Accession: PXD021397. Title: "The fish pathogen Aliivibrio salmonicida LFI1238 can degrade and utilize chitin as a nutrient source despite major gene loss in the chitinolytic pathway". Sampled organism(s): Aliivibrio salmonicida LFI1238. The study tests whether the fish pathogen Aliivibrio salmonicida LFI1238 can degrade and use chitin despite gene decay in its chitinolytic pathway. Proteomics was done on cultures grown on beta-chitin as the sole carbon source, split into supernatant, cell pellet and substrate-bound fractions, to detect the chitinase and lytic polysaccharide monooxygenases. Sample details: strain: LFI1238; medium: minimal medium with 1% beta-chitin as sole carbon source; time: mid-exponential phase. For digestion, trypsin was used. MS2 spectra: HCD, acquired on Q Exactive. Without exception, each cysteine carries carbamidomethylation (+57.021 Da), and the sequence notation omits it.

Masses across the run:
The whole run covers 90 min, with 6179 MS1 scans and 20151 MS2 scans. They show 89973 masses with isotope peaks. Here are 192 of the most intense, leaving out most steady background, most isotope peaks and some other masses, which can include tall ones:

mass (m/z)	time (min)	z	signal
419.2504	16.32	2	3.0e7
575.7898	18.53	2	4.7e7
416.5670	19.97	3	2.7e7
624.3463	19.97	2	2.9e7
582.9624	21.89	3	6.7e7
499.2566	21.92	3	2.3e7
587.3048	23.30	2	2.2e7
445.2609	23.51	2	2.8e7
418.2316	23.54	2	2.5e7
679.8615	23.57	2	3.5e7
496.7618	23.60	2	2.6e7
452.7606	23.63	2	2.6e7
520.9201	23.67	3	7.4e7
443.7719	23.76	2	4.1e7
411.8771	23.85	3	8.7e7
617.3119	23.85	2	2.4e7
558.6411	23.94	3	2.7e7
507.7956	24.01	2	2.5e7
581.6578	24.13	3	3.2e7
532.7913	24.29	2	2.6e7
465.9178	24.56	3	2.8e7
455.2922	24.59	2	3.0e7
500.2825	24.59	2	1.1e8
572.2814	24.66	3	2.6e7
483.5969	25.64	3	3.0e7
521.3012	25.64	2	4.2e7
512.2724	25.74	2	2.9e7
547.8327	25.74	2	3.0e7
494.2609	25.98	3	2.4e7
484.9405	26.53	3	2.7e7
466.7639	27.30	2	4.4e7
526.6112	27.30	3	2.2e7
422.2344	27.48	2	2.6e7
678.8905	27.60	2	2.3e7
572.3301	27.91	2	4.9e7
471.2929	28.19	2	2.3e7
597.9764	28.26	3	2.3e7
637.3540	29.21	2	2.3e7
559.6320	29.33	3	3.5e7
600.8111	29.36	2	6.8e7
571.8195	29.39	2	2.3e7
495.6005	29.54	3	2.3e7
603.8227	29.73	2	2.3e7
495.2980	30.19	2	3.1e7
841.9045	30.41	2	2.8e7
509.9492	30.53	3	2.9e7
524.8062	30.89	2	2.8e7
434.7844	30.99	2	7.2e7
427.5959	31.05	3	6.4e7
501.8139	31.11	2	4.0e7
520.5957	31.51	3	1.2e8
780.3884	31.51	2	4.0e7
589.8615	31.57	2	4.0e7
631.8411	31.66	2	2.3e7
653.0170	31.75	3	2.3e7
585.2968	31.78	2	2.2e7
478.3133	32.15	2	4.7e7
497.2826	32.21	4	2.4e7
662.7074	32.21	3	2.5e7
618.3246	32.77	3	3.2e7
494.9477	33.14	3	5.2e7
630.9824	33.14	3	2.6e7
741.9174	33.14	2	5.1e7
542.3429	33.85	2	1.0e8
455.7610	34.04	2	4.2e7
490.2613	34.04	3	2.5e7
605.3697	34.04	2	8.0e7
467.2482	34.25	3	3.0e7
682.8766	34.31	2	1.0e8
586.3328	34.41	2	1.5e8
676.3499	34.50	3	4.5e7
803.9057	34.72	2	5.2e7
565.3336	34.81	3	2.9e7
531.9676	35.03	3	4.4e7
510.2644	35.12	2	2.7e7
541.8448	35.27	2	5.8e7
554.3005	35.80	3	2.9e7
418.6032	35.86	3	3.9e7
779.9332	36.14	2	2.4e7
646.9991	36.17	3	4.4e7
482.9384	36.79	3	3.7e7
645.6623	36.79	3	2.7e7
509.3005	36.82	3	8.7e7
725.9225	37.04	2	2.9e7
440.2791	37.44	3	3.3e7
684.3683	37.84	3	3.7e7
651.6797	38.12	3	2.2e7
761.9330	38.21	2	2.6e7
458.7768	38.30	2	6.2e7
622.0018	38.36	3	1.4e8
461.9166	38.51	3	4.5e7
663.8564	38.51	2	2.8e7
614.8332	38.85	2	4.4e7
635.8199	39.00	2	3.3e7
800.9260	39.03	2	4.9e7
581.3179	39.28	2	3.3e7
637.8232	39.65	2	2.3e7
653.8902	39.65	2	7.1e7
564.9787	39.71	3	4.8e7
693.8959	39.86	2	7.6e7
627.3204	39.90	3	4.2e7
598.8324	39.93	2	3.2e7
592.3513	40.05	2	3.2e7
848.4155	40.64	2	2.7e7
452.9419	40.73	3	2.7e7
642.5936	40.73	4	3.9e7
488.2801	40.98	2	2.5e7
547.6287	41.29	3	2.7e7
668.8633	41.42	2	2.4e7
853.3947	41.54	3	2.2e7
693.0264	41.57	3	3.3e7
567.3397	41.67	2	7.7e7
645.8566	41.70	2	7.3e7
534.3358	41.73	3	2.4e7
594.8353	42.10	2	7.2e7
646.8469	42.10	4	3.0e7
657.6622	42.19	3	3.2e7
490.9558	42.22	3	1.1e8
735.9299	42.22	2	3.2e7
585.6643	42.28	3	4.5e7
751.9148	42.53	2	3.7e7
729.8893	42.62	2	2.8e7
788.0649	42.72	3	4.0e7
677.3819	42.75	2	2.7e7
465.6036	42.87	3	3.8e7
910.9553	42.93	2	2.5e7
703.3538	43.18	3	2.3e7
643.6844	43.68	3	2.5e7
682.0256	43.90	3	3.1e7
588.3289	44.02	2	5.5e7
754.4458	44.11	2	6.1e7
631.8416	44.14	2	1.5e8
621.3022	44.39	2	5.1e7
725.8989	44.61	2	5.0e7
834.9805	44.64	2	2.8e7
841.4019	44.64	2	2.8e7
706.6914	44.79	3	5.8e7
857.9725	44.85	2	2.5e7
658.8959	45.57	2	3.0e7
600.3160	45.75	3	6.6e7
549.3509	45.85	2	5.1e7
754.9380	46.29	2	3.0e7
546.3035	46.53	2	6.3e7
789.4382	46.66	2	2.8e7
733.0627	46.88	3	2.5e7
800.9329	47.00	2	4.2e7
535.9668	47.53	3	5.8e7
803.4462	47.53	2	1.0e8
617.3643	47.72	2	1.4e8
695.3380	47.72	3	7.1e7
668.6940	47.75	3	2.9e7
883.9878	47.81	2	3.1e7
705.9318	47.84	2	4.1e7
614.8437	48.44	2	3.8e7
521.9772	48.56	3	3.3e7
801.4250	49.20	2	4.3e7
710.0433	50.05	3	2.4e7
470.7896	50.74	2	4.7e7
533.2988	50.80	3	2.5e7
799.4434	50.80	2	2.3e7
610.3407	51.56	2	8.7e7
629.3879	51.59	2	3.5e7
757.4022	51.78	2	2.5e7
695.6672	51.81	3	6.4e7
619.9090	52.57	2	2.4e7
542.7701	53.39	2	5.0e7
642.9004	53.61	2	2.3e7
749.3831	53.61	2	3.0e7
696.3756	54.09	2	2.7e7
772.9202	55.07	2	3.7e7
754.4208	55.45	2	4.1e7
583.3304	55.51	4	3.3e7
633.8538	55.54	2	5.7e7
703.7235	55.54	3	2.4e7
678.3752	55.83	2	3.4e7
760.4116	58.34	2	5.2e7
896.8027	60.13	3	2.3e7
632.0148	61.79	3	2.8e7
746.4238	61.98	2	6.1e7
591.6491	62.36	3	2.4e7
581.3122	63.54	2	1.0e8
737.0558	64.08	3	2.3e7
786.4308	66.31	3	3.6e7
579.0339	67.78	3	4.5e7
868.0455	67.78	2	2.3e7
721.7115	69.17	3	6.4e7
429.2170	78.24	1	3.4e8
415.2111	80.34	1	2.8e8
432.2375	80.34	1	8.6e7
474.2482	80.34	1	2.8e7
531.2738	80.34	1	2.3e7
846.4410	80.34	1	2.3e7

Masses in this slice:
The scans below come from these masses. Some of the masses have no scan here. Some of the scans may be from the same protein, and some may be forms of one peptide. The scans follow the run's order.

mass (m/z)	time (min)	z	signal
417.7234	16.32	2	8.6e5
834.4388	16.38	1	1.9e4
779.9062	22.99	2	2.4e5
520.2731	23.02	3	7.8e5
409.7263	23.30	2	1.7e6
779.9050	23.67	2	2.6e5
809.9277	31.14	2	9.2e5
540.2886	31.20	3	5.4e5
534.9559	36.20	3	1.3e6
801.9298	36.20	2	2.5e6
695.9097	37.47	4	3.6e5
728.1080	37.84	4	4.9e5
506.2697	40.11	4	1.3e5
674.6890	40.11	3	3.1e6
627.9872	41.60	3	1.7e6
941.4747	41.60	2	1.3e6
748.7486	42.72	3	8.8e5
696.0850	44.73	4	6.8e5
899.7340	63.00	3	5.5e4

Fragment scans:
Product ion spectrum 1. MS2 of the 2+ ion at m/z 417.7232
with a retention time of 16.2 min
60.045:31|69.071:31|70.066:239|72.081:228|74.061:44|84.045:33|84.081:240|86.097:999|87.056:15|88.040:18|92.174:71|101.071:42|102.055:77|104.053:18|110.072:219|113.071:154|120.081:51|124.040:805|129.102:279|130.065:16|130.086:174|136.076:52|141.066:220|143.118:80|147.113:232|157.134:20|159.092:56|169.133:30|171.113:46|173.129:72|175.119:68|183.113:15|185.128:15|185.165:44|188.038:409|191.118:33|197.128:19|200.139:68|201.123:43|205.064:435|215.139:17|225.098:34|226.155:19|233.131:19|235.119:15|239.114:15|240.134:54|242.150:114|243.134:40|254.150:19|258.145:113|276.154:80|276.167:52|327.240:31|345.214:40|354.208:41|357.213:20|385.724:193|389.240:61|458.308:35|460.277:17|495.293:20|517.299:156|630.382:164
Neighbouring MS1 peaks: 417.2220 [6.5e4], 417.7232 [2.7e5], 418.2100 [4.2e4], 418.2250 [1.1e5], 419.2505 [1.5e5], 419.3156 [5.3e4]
Identified fragments:
E-H2O immonium	84.045
K-NH3 immonium	84.081
L/I immonium	86.097
E immonium	102.055
M immonium	104.053
y1-H2O	129.102
y1-NH3	130.086
b2-CH4SO	141.066
y1	147.113
b2	205.064
internal LGA	242.150
b3-CH4SO	254.150
y2-H2O	258.145
y2	276.154
precursor-CH4SO++	385.724
y3	389.240
y4	460.277
b6-CH4SO	495.293
y5	517.299
y6	630.382
Likeliest peptide: GM(ox)LGALEK
Assignment confidence: firm, 99%
Source protein: Polyribonucleotide nucleotidyltransferase (pnp, B6ENE6)

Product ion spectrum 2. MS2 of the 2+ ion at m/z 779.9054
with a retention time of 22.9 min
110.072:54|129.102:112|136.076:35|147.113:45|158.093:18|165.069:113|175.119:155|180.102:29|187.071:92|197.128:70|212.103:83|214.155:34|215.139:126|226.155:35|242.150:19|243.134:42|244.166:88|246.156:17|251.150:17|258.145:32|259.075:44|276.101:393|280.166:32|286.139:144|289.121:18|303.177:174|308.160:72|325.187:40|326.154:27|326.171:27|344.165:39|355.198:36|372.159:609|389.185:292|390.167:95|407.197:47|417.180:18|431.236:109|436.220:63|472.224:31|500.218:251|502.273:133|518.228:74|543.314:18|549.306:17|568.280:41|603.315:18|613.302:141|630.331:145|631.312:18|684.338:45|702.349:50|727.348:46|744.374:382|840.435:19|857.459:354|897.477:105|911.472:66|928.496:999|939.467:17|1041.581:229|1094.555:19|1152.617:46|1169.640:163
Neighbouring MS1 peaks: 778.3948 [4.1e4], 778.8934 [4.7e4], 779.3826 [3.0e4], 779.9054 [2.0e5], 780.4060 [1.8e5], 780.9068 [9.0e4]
Identified fragments:
y1-NH3	158.093
y1	175.119
internal QI-CO	214.155
a2	215.139
internal QI	242.150
b2	243.134
y2	246.156
internal M(ox)Q	276.101
y3	303.177
b3-CH4SO	326.171
b3-H2O	372.159
internal IM(ox)Q	389.185
b3	390.167
y4	431.236
b4-H2O	500.218
y5	502.273
b4	518.228
a5	603.315
b5-H2O	613.302
y6	630.331
b5	631.312
b6-H2O	684.338
b6	702.349
y7-NH3	727.348
y7	744.374
y8-NH3	840.435
y8	857.459
b8-H2O	911.472
y9	928.496
y10	1041.581
y11-NH3	1152.617
y11	1169.640
Likeliest peptide: EIM(ox)QIALNQAQGAR
Assignment confidence: firm, 99%
Source protein: Polyribonucleotide nucleotidyltransferase (pnp, B6ENE6)

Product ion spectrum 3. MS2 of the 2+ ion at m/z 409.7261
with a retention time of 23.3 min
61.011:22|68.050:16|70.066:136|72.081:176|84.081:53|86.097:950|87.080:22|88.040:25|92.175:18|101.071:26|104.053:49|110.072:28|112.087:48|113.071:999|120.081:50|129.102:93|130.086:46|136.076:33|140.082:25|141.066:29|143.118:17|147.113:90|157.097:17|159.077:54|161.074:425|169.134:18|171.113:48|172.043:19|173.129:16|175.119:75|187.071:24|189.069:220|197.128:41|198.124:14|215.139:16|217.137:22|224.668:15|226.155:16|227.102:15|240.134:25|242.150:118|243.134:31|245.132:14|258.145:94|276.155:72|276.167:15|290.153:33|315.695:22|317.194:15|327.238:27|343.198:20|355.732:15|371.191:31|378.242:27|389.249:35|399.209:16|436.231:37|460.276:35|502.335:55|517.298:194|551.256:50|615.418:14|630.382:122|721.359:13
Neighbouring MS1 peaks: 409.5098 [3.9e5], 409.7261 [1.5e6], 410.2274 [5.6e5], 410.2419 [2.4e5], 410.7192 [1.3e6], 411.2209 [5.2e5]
Compared with scan 1, this peptide measures about 15.99 Da lighter. Shared peaks include that scan's y1, y2, y4, y5 and y6. Shifted by that mass: scan 1's b2 to 189.069.
Identified fragments:
K-NH3 immonium	84.081
L/I immonium	86.097
M immonium	104.053
y1-H2O	129.102
y1-NH3	130.086
internal LG-CO	143.118
y1	147.113
a2	161.074
internal LG	171.113
b2	189.069
internal LE-CO	215.139
internal ML-CO	217.137
internal LGA	242.150
internal LE	243.134
internal ML	245.132
y2-H2O	258.145
y2	276.155
y6++	315.695
internal GALE	371.191
y4	460.276
y5	517.298
y6	630.382
Likeliest peptide: GMLGALEK
Assignment confidence: firm, 99%
Source protein: Polyribonucleotide nucleotidyltransferase (pnp, B6ENE6)

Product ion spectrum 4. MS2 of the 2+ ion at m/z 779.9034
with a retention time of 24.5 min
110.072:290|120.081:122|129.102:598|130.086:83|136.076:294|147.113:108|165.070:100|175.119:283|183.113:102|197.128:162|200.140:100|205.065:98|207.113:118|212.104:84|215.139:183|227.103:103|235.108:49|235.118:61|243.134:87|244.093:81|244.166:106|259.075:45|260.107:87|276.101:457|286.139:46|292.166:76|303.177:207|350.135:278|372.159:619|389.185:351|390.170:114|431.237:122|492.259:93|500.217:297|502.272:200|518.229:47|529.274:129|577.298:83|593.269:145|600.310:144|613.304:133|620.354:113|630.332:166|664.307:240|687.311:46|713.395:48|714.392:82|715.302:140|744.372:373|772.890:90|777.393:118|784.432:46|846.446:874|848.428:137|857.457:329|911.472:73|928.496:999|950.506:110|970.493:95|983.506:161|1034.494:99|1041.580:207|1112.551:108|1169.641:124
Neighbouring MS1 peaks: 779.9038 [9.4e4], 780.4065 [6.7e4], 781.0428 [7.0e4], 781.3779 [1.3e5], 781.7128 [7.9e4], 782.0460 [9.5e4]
The same precursor as scan 2, but 2 min later. Shared peaks include that scan's y4, y5, y6, y7, y8, y9, y10 and y11.
Identified fragments:
y1	175.119
a2	215.139
b2	243.134
y3	303.177
b3-H2O	372.159
internal IM(ox)Q	389.185
b3	390.170
y4	431.237
b4-H2O	500.217
y5	502.272
b4	518.229
b5-H2O	613.304
y6	630.332
y7	744.372
y8	857.457
b8-H2O	911.472
y9	928.496
y10	1041.580
y11	1169.641
Likeliest peptide: EIM(ox)QIALNQAQGAR
Assignment confidence: firm, 99%
Source protein: Polyribonucleotide nucleotidyltransferase (pnp, B6ENE6)
Probable co-eluting peptide: AYDVEHPEAGVAFR (2+), giving b2 235.108, b3 350.135, y6 620.354, b6 715.302, y8 846.446, y9 983.506, y10 1112.551

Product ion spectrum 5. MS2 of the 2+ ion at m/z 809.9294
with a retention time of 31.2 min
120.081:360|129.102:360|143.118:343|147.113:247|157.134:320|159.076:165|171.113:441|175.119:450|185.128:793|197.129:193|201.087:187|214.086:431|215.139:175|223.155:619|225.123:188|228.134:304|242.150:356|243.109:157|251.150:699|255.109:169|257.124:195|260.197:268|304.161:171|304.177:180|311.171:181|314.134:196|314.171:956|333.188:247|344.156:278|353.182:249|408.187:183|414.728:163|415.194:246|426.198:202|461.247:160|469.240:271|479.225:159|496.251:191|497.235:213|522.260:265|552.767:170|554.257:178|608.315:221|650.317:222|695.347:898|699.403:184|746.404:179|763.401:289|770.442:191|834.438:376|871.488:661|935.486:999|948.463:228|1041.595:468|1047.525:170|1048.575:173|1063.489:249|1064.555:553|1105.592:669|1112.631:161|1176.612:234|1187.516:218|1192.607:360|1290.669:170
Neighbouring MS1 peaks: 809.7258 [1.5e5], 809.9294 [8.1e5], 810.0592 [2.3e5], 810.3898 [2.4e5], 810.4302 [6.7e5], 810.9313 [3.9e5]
Identified fragments:
y1-H2O	129.102
a2	143.118
y1	147.113
b2	171.113
b3	228.134
internal AGI	242.150
internal NAG	243.109
y2	260.197
b4-H2O	311.171
internal AGTN	344.156
b5-NH3	426.198
b6-H2O	496.251
b6-NH3	497.235
y4	522.260
b7-NH3	554.257
y5	650.317
y6-CH4SO	699.403
y6	763.401
y7-CH4SO	770.442
y7	834.438
y8-CH4SO	871.488
y8	935.486
y10-CH4SO	1041.595
y9	1048.575
y10	1105.592
y11-CH4SO	1112.631
y12	1290.669
Likeliest peptide: VAGTNAGITALQM(ox)DIK
Assignment confidence: firm, 99%
Source protein: Polyribonucleotide nucleotidyltransferase (pnp, B6ENE6)

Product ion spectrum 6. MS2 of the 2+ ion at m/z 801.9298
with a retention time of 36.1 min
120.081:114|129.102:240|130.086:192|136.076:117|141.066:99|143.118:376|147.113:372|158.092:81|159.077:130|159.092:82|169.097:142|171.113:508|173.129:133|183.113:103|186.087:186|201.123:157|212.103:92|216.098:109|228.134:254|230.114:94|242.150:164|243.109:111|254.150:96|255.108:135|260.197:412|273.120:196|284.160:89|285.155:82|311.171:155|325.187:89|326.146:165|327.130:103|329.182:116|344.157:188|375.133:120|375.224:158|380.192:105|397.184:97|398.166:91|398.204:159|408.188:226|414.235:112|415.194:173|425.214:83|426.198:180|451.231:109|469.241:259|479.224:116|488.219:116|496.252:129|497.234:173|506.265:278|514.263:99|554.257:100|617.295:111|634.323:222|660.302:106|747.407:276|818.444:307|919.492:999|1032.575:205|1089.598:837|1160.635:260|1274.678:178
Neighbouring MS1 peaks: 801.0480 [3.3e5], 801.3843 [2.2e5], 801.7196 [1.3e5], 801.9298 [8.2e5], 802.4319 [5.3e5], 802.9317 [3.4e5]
Against scan 5, the neutral mass is about 16.00 Da lighter. Shared peaks include that scan's b2, b3, y1 and y2. Moved by the same mass: that scan's y4 to 506.265, y5 to 634.323, y6 to 747.407, y7 to 818.444, y8 to 919.492.
Identified fragments:
y1-H2O	129.102
y1-NH3	130.086
internal GT-H2O	141.066
a2	143.118
y1	147.113
internal NA-CO	158.092
internal GT	159.077
b2	171.113
internal NA	186.087
internal AGT-H2O	212.103
internal TN	216.098
b3	228.134
internal AGT	230.114
internal LQ	242.150
internal NAG	243.109
internal GTN-H2O	255.108
y2	260.197
internal GTN	273.120
b4-H2O	311.171
b4	329.182
internal AGTN	344.157
internal QMD	375.133
y3	375.224
internal TALQ	414.235
b5-H2O	425.214
b5-NH3	426.198
internal LQMD	488.219
b6-H2O	496.252
b6-NH3	497.234
y4	506.265
b6	514.263
b7-NH3	554.257
y5-NH3	617.295
y5	634.323
y6	747.407
y7	818.444
y8	919.492
y9	1032.575
y10	1089.598
y11	1160.635
y12	1274.678
Likeliest peptide: VAGTNAGITALQMDIK
Assignment confidence: firm, 99%
Source protein: Polyribonucleotide nucleotidyltransferase (pnp, B6ENE6)

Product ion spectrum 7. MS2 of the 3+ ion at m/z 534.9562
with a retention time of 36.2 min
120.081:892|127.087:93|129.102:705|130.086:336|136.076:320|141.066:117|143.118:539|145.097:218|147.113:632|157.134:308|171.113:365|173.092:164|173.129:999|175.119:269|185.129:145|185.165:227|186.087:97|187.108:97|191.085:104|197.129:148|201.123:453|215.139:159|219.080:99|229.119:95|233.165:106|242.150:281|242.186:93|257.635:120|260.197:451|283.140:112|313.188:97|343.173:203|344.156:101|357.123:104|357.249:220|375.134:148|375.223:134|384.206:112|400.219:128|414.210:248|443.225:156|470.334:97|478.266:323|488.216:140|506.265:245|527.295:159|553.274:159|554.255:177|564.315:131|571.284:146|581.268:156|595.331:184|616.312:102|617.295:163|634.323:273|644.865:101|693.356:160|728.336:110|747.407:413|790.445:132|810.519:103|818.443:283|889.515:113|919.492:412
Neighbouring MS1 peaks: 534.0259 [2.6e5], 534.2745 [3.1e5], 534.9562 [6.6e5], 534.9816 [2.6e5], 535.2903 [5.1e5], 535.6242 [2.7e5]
The same neutral mass as scan 6, at another charge and at about the same time. Shared peaks include that scan's y1, y2, y3, y4, y5, y6, y7 and y8.
Identified fragments:
y1-H2O	129.102
y1-NH3	130.086
a2	143.118
y1	147.113
b2	171.113
internal AGI	242.150
y2-H2O	242.186
y2	260.197
internal ALQ	313.188
internal AGTN	344.156
internal QMD	375.134
y3	375.223
b5	443.225
internal LQMD	488.216
y4	506.265
b7-H2O	553.274
b7-NH3	554.255
b7	571.284
y5-H2O	616.312
y5-NH3	617.295
y5	634.323
y6	747.407
y7	818.443
y8	919.492
Likeliest peptide: VAGTNAGITALQMDIK
Assignment confidence: firm, 99%
Source protein: Polyribonucleotide nucleotidyltransferase (pnp, B6ENE6)

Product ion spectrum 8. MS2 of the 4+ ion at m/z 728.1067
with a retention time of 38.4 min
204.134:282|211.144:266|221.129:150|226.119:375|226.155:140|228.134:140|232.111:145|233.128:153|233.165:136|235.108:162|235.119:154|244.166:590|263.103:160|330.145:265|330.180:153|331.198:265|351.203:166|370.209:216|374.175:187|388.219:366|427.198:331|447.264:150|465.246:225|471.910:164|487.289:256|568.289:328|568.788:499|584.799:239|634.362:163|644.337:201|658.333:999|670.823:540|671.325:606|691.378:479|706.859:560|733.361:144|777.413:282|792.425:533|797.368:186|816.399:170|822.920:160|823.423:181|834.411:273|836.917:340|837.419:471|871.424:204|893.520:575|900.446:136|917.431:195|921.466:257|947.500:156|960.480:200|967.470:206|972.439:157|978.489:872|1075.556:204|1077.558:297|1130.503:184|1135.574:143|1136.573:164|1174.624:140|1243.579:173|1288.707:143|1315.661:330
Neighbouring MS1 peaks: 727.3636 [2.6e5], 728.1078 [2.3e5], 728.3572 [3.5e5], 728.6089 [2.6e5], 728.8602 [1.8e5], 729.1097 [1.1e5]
Identified fragments:
b2-H2O	226.119
y2-H2O	226.155
y2	244.166
y3	331.198
y4-H2O	370.209
y4	388.219
y5	487.289
b9++	584.799
y6	634.362
b10++	658.333
y7	691.378
b11++	706.859
y8	792.425
b13++	836.917
b13++ M+1	837.419
y16++	871.424
y9	921.466
y10-H2O	960.480
y10	978.489
y11	1077.558
b10	1315.661
Likeliest peptide: KDHFLLHYNFPPYCVGETGFVGSPK
Assignment confidence: firm, 99%
Source protein: Polyribonucleotide nucleotidyltransferase (pnp, B6ENE6)
Probable co-eluting peptide: RGDYLGATIQVIPHITNAIK (3+), giving b7 733.361, b8 834.411, y8 893.520, b9 947.500, b10 1075.556, b11 1174.624

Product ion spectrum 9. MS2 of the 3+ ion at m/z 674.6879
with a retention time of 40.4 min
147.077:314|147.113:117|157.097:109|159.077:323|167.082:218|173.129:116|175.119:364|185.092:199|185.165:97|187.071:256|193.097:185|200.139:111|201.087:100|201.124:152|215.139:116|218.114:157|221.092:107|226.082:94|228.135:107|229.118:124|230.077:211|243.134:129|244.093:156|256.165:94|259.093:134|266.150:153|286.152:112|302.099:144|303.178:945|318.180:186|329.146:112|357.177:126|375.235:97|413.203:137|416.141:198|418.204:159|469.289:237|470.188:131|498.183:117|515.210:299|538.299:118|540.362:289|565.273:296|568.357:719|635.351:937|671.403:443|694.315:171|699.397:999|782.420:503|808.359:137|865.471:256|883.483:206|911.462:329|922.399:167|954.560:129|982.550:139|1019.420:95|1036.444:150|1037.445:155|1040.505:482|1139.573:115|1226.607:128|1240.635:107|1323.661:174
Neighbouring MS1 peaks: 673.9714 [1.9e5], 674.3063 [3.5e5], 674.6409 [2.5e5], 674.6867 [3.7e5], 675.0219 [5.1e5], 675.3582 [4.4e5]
Identified fragments:
internal PS-CO	157.097
internal PS-H2O	167.082
internal TV-CO	173.129
y1	175.119
internal PS	185.092
internal TV	201.124
internal VE	229.118
internal IAA	256.165
internal EE	259.093
y5++	318.180
y3	375.235
internal PSVE	413.203
b5	469.289
y4	538.299
a6	540.362
b6	568.357
y5	635.351
a7	671.403
b7	699.397
y6	782.420
b9-H2O	865.471
b9	883.483
y7	911.462
a10	954.560
b10	982.550
y8	1040.505
y9	1139.573
y10	1226.607
b12	1240.635
y11	1323.661
Likeliest peptide: RGIAAVMPSVEEFPYTVR
Assignment confidence: firm, 99%
Source protein: Polyribonucleotide nucleotidyltransferase (pnp, B6ENE6)
Probable co-eluting peptide: DADNVIENLNNNEFDQR (3+), giving b2 187.071, b3 302.099, y2 303.178, b4 416.141, y3 418.204, b5 515.210, y4 565.273, y5 694.315, y6 808.359, y7 922.399, y8 1036.444

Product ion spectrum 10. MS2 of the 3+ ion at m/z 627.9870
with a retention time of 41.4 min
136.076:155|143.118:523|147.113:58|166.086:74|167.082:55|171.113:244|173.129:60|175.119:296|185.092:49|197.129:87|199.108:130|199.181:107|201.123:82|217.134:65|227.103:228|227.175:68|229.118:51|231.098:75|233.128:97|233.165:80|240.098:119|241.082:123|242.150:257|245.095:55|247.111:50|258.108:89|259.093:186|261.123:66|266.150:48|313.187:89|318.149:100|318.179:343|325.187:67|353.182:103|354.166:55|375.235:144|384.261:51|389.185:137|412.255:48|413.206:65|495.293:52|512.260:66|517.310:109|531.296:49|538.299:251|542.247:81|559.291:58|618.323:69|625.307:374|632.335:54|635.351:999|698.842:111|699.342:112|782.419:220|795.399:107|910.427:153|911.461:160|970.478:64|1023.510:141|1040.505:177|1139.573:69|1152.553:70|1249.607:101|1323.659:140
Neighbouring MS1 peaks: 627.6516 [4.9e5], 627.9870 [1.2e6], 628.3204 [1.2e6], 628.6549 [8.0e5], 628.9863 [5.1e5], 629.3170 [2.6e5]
Against scan 9, this peptide measures about 140.10 Da lighter. Shared peaks include that scan's y4, y5, y5++, y6, y7, y8, y9 and y11. Shifted by that mass: scan 9's b7 to 559.291 (b6 here).
Identified fragments:
Y immonium	136.076
a2	143.118
internal PS-H2O	167.082
b2	171.113
internal TV-CO	173.129
y1	175.119
internal PS	185.092
internal TV	201.123
internal VE	229.118
internal EE-CO	231.098
internal PY-CO	233.128
internal EE-H2O	241.082
b3	242.150
internal M(ox)P	245.095
internal VM(ox)	247.111
internal EE	259.093
internal PY	261.123
b4	313.187
internal AVM(ox)	318.149
y5++	318.179
y3	375.235
a5	384.261
internal AAVM(ox)	389.185
b5	412.255
internal PSVE	413.206
b6-CH4SO	495.293
a6	531.296
y4	538.299
internal PSVEE	542.247
b6	559.291
y5-NH3	618.323
y5	635.351
y6	782.419
y7	911.461
y8	1040.505
y9	1139.573
y11	1323.659
Likeliest peptide: GIAAVM(ox)PSVEEFPYTVR
Assignment confidence: firm, 99%
Source protein: Polyribonucleotide nucleotidyltransferase (pnp, B6ENE6)

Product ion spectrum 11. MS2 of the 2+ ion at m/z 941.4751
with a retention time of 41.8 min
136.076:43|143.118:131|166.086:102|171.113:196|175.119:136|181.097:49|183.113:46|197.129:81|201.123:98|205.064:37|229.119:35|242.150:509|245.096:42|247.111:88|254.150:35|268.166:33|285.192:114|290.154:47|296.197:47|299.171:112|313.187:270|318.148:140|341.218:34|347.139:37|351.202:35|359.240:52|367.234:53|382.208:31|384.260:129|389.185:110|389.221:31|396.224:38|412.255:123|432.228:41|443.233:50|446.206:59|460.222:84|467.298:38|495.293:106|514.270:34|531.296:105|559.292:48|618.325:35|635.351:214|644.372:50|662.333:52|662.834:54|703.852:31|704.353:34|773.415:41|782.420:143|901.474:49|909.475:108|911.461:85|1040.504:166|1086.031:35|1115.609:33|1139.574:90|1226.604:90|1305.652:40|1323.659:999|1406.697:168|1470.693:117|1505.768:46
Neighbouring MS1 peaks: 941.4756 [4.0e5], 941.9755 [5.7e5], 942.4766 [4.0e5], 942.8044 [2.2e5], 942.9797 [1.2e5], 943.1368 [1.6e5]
Same neutral mass as scan 10, at another charge and at about the same time. Shared peaks include that scan's b6, y1, y5, y6, y7, y8, y9 and y11.
Identified fragments:
Y immonium	136.076
a2	143.118
b2	171.113
y1	175.119
internal TV-H2O	183.113
internal TV	201.123
internal VE	229.119
b3	242.150
internal M(ox)P	245.096
internal VM(ox)	247.111
a4	285.192
b4	313.187
internal AVM(ox)	318.148
a5	384.260
internal AAVM(ox)	389.185
b5	412.255
b6-CH4SO	495.293
a6	531.296
b6	559.292
y5-NH3	618.325
y5	635.351
y11++	662.333
y11++ M+1	662.834
y6	782.420
precursor-CH4SO++	909.475
y7	911.461
y8	1040.504
y9	1139.574
y10	1226.604
y11-H2O	1305.652
y11	1323.659
y12-CH4SO	1406.697
y12	1470.693
y13-CH4SO	1505.768
Likeliest peptide: GIAAVM(ox)PSVEEFPYTVR
Assignment confidence: firm, 99%
Source protein: Polyribonucleotide nucleotidyltransferase (pnp, B6ENE6)

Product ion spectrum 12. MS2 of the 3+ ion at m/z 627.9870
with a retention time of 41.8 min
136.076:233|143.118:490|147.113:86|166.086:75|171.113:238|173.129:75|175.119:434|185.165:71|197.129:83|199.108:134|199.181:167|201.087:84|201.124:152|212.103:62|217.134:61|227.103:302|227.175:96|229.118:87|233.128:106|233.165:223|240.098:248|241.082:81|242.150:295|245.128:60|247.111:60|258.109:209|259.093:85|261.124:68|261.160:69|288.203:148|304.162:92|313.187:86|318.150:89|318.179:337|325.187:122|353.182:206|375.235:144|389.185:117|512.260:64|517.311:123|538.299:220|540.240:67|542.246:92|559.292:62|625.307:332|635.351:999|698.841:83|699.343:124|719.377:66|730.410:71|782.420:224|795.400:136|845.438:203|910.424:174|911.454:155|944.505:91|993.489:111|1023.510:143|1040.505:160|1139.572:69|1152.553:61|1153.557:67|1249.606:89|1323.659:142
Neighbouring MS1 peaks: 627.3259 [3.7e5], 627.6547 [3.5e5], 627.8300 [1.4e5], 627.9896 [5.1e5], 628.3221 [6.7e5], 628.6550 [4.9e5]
Same precursor as scan 10 and at about the same time. Recurring here: scan 10's y3, y4, y5, y5++, y6, y8, y9 and y11.
Identified fragments:
Y immonium	136.076
a2	143.118
b2	171.113
internal TV-CO	173.129
y1	175.119
internal TV	201.124
internal FP-CO	217.134
internal VE	229.118
internal PY-CO	233.128
internal EE-H2O	241.082
b3	242.150
internal FP	245.128
internal VM(ox)	247.111
internal EE	259.093
internal PY	261.124
b4	313.187
internal AVM(ox)	318.150
y5++	318.179
y3	375.235
internal AAVM(ox)	389.185
y4	538.299
internal PSVEE	542.246
b6	559.292
y5	635.351
y6	782.420
y8	1040.505
y9	1139.572
y11	1323.659
Likeliest peptide: GIAAVM(ox)PSVEEFPYTVR
Assignment confidence: firm, 99%
Source protein: Polyribonucleotide nucleotidyltransferase (pnp, B6ENE6)

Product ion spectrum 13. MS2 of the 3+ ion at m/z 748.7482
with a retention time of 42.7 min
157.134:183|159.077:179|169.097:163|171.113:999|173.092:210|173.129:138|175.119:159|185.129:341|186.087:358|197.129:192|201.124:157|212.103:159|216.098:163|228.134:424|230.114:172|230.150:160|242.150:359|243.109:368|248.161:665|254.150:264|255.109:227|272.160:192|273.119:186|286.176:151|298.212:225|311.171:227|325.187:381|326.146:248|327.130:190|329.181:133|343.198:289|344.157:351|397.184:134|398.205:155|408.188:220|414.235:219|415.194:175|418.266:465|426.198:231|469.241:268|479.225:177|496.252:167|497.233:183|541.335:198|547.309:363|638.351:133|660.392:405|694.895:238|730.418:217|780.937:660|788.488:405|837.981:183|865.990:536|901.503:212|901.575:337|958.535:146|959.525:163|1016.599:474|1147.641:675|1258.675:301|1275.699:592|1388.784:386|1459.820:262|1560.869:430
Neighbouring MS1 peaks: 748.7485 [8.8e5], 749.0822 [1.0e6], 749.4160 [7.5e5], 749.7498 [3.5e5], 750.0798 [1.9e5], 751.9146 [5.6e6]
Relative to scan 7, the neutral mass is about 641.38 Da heavier. The peaks in common include scan 7's b2. Shifted by that mass: scan 7's y1 to 788.488 (y7 here), y2 to 901.575 (y8 here), y3 to 1016.599 (y9 here), y4 to 1147.641 (y10 here), y5 to 1275.699 (y11 here).
Identified fragments:
internal AL-CO	157.134
internal GT	159.077
b2	171.113
internal TA	173.092
internal AL	185.129
internal NA	186.087
y4-NH3++	201.124
internal AGT-H2O	212.103
internal TN	216.098
b3	228.134
internal AGT	230.114
y2-H2O	230.150
internal LQ	242.150
internal NAG	243.109
y2	248.161
internal GIT-H2O	254.150
internal GTN-H2O	255.109
internal GIT	272.160
internal GTN	273.119
internal ITA	286.176
b4-H2O	311.171
b4	329.181
internal AGIT	343.198
internal AGTN	344.157
internal TALQ	414.235
y4	418.266
b5-NH3	426.198
b6-H2O	496.252
b6-NH3	497.233
y5	547.309
y11++	638.351
y6	660.392
y12++	694.895
y13++	730.418
y14++	780.937
y7	788.488
y16++	865.990
y17++	901.503
y8	901.575
y18++	958.535
y9	1016.599
y10	1147.641
y11-NH3	1258.675
y11	1275.699
y12	1388.784
y13	1459.820
y14	1560.869
Likeliest peptide: VAGTNAGITALQMDIKIEGITK
Assignment confidence: firm, 99%
Source protein: Polyribonucleotide nucleotidyltransferase (pnp, B6ENE6)

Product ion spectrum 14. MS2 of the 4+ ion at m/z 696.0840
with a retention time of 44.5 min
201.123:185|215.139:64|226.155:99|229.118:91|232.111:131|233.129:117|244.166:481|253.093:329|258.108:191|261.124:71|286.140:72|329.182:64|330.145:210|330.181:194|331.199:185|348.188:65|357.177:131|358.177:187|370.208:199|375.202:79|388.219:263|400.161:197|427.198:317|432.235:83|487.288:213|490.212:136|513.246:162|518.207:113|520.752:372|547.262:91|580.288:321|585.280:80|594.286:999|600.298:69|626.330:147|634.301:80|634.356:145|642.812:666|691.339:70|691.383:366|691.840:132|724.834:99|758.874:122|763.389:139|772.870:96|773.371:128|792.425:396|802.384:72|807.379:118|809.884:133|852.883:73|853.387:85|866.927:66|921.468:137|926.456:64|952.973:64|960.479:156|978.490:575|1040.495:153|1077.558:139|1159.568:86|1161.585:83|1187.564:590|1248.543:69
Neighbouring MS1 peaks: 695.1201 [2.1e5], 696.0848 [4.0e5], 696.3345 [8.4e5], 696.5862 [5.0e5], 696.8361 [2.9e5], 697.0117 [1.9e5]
Compared with scan 8, the neutral mass is about 128.09 Da lighter. The peaks in common include scan 8's y4, y5, y6, y7, y8, y9, y10 and y11. Moved by the same mass, divided by the ion's charge: that scan's b9++ to 520.752 (b8++ here), b10 to 1187.564 (b9 here), b10++ to 594.286 (b9++ here), b11++ to 642.812 (b10++ here), b13++ to 772.870 (b12++ here).
Identified fragments:
y2-H2O	226.155
internal PY-CO	233.129
y2	244.166
b2	253.093
internal PY	261.124
internal VGE	286.140
y3	331.199
internal PPY	358.177
y4-H2O	370.208
y4	388.219
b3	400.161
y5	487.288
b4	513.246
internal PPYC	518.207
b8++	520.752
b9-H2O++	585.280
b9++	594.286
b5	626.330
b10-NH3++	634.301
y6	634.356
b10++	642.812
b11++	691.339
y7	691.383
b6	763.389
b12++	772.870
b12++ M+1	773.371
y8	792.425
b13++	852.883
b13++ M+1	853.387
y9	921.468
b7	926.456
y10-H2O	960.479
y10	978.490
b8	1040.495
y11	1077.558
a9	1159.568
b9	1187.564
Likeliest peptide: DHFLLHYNFPPYCVGETGFVGSPK
Assignment confidence: firm, 99%
Source protein: Polyribonucleotide nucleotidyltransferase (pnp, B6ENE6)

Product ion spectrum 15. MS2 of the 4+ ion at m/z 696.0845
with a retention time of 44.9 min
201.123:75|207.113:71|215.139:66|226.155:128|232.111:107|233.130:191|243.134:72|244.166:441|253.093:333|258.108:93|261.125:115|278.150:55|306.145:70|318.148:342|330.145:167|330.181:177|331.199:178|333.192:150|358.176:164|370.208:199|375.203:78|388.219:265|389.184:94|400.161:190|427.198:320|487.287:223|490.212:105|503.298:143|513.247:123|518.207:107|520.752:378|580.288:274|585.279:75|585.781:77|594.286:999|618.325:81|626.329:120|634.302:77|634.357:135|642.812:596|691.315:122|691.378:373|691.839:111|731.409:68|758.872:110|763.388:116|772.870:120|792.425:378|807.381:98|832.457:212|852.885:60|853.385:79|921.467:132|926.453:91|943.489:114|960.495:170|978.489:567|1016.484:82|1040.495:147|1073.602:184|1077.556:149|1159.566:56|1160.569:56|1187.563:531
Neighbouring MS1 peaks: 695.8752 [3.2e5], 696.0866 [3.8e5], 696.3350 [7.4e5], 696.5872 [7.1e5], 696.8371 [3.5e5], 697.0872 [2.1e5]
Same precursor as scan 14 and at about the same time. Recurring here: scan 14's y4, y5, y6, y7, y8, y9, y10 and y11.
Identified fragments:
y2-H2O	226.155
internal PY-CO	233.130
y2	244.166
b2	253.093
internal PY	261.125
internal TGF	306.145
y3	331.199
internal PPY	358.176
y4-H2O	370.208
y4	388.219
b3	400.161
y5	487.287
b4	513.247
internal PPYC	518.207
b8++	520.752
b9-H2O++	585.279
b9-H2O++ M+1	585.781
b9++	594.286
b5	626.329
b10-NH3++	634.302
y6	634.357
b10++	642.812
y7	691.378
b6	763.388
b12++	772.870
y8	792.425
b13++	852.885
b13++ M+1	853.385
y9	921.467
b7	926.453
y10	978.489
b8	1040.495
y11	1077.556
a9	1159.566
a9 M+1	1160.569
b9	1187.563
Likeliest peptide: DHFLLHYNFPPYCVGETGFVGSPK
Assignment confidence: firm, 99%
Source protein: Polyribonucleotide nucleotidyltransferase (pnp, B6ENE6)

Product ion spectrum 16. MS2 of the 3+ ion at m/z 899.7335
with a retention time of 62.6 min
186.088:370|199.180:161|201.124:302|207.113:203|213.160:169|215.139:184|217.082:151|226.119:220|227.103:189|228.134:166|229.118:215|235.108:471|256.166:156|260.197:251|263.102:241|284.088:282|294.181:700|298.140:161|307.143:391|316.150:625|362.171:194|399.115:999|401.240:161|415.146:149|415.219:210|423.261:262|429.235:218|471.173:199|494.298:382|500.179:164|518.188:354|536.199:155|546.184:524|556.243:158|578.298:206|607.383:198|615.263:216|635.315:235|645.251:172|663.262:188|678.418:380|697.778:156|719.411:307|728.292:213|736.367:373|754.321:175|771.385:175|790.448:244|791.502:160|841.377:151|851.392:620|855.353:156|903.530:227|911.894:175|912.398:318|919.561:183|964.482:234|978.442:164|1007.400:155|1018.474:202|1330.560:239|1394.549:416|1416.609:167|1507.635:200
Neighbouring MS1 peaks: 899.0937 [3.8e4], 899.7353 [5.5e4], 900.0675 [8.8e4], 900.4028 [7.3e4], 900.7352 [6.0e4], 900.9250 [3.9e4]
Identified fragments:
b3-H2O	284.088
y2	294.181
internal LSD-H2O	298.140
internal LSD	316.150
internal DFV	362.171
b4-H2O	399.115
internal VLSD	415.219
internal LSDI	429.235
b5-H2O	546.184
y4	556.243
b6-H2O	645.251
b6	663.262
y12++	697.778
y6	728.292
y13++	754.321
y7	841.377
y16++	911.894
y16++ M+1	912.398
y8	978.442
y12-CH4SO	1330.560
y12	1394.549
y13	1507.635
Likeliest peptide: EGDDFVVLSDILGDEDHLGDM(ox)DFK
Assignment confidence: good, 90%
Source protein: Polyribonucleotide nucleotidyltransferase (pnp, B6ENE6)

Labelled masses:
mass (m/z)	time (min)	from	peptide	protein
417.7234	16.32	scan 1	GM(ox)LGALEK	pnp
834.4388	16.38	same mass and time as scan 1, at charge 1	GM(ox)LGALEK	pnp
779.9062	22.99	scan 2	EIM(ox)QIALNQAQGAR	pnp
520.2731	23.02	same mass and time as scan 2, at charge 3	EIM(ox)QIALNQAQGAR	pnp
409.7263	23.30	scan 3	GMLGALEK	pnp
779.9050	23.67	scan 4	EIM(ox)QIALNQAQGAR	pnp
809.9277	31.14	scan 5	VAGTNAGITALQM(ox)DIK	pnp
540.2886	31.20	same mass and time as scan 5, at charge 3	VAGTNAGITALQM(ox)DIK	pnp
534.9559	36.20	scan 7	VAGTNAGITALQMDIK	pnp
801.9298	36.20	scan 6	VAGTNAGITALQMDIK	pnp
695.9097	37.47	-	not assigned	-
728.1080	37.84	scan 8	KDHFLLHYNFPPYCVGETGFVGSPK	pnp
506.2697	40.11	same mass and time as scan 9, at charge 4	RGIAAVMPSVEEFPYTVR	pnp
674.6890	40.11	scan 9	RGIAAVMPSVEEFPYTVR	pnp
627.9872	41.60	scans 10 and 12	GIAAVM(ox)PSVEEFPYTVR	pnp
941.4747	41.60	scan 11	GIAAVM(ox)PSVEEFPYTVR	pnp
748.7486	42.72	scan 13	VAGTNAGITALQMDIKIEGITK	pnp
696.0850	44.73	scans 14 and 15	DHFLLHYNFPPYCVGETGFVGSPK	pnp
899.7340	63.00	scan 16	EGDDFVVLSDILGDEDHLGDM(ox)DFK	pnp

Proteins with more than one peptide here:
- Scans 1, 2, 3, 4, 5, 6, 7, 8, 9, 10, 11, 12, 13, 14, 15 and 16: 9 peptides of Polyribonucleotide nucleotidyltransferase (pnp, B6ENE6). These scans cover residues 296-303, 374-398, 410-427 and 472-531 of its 709 residues.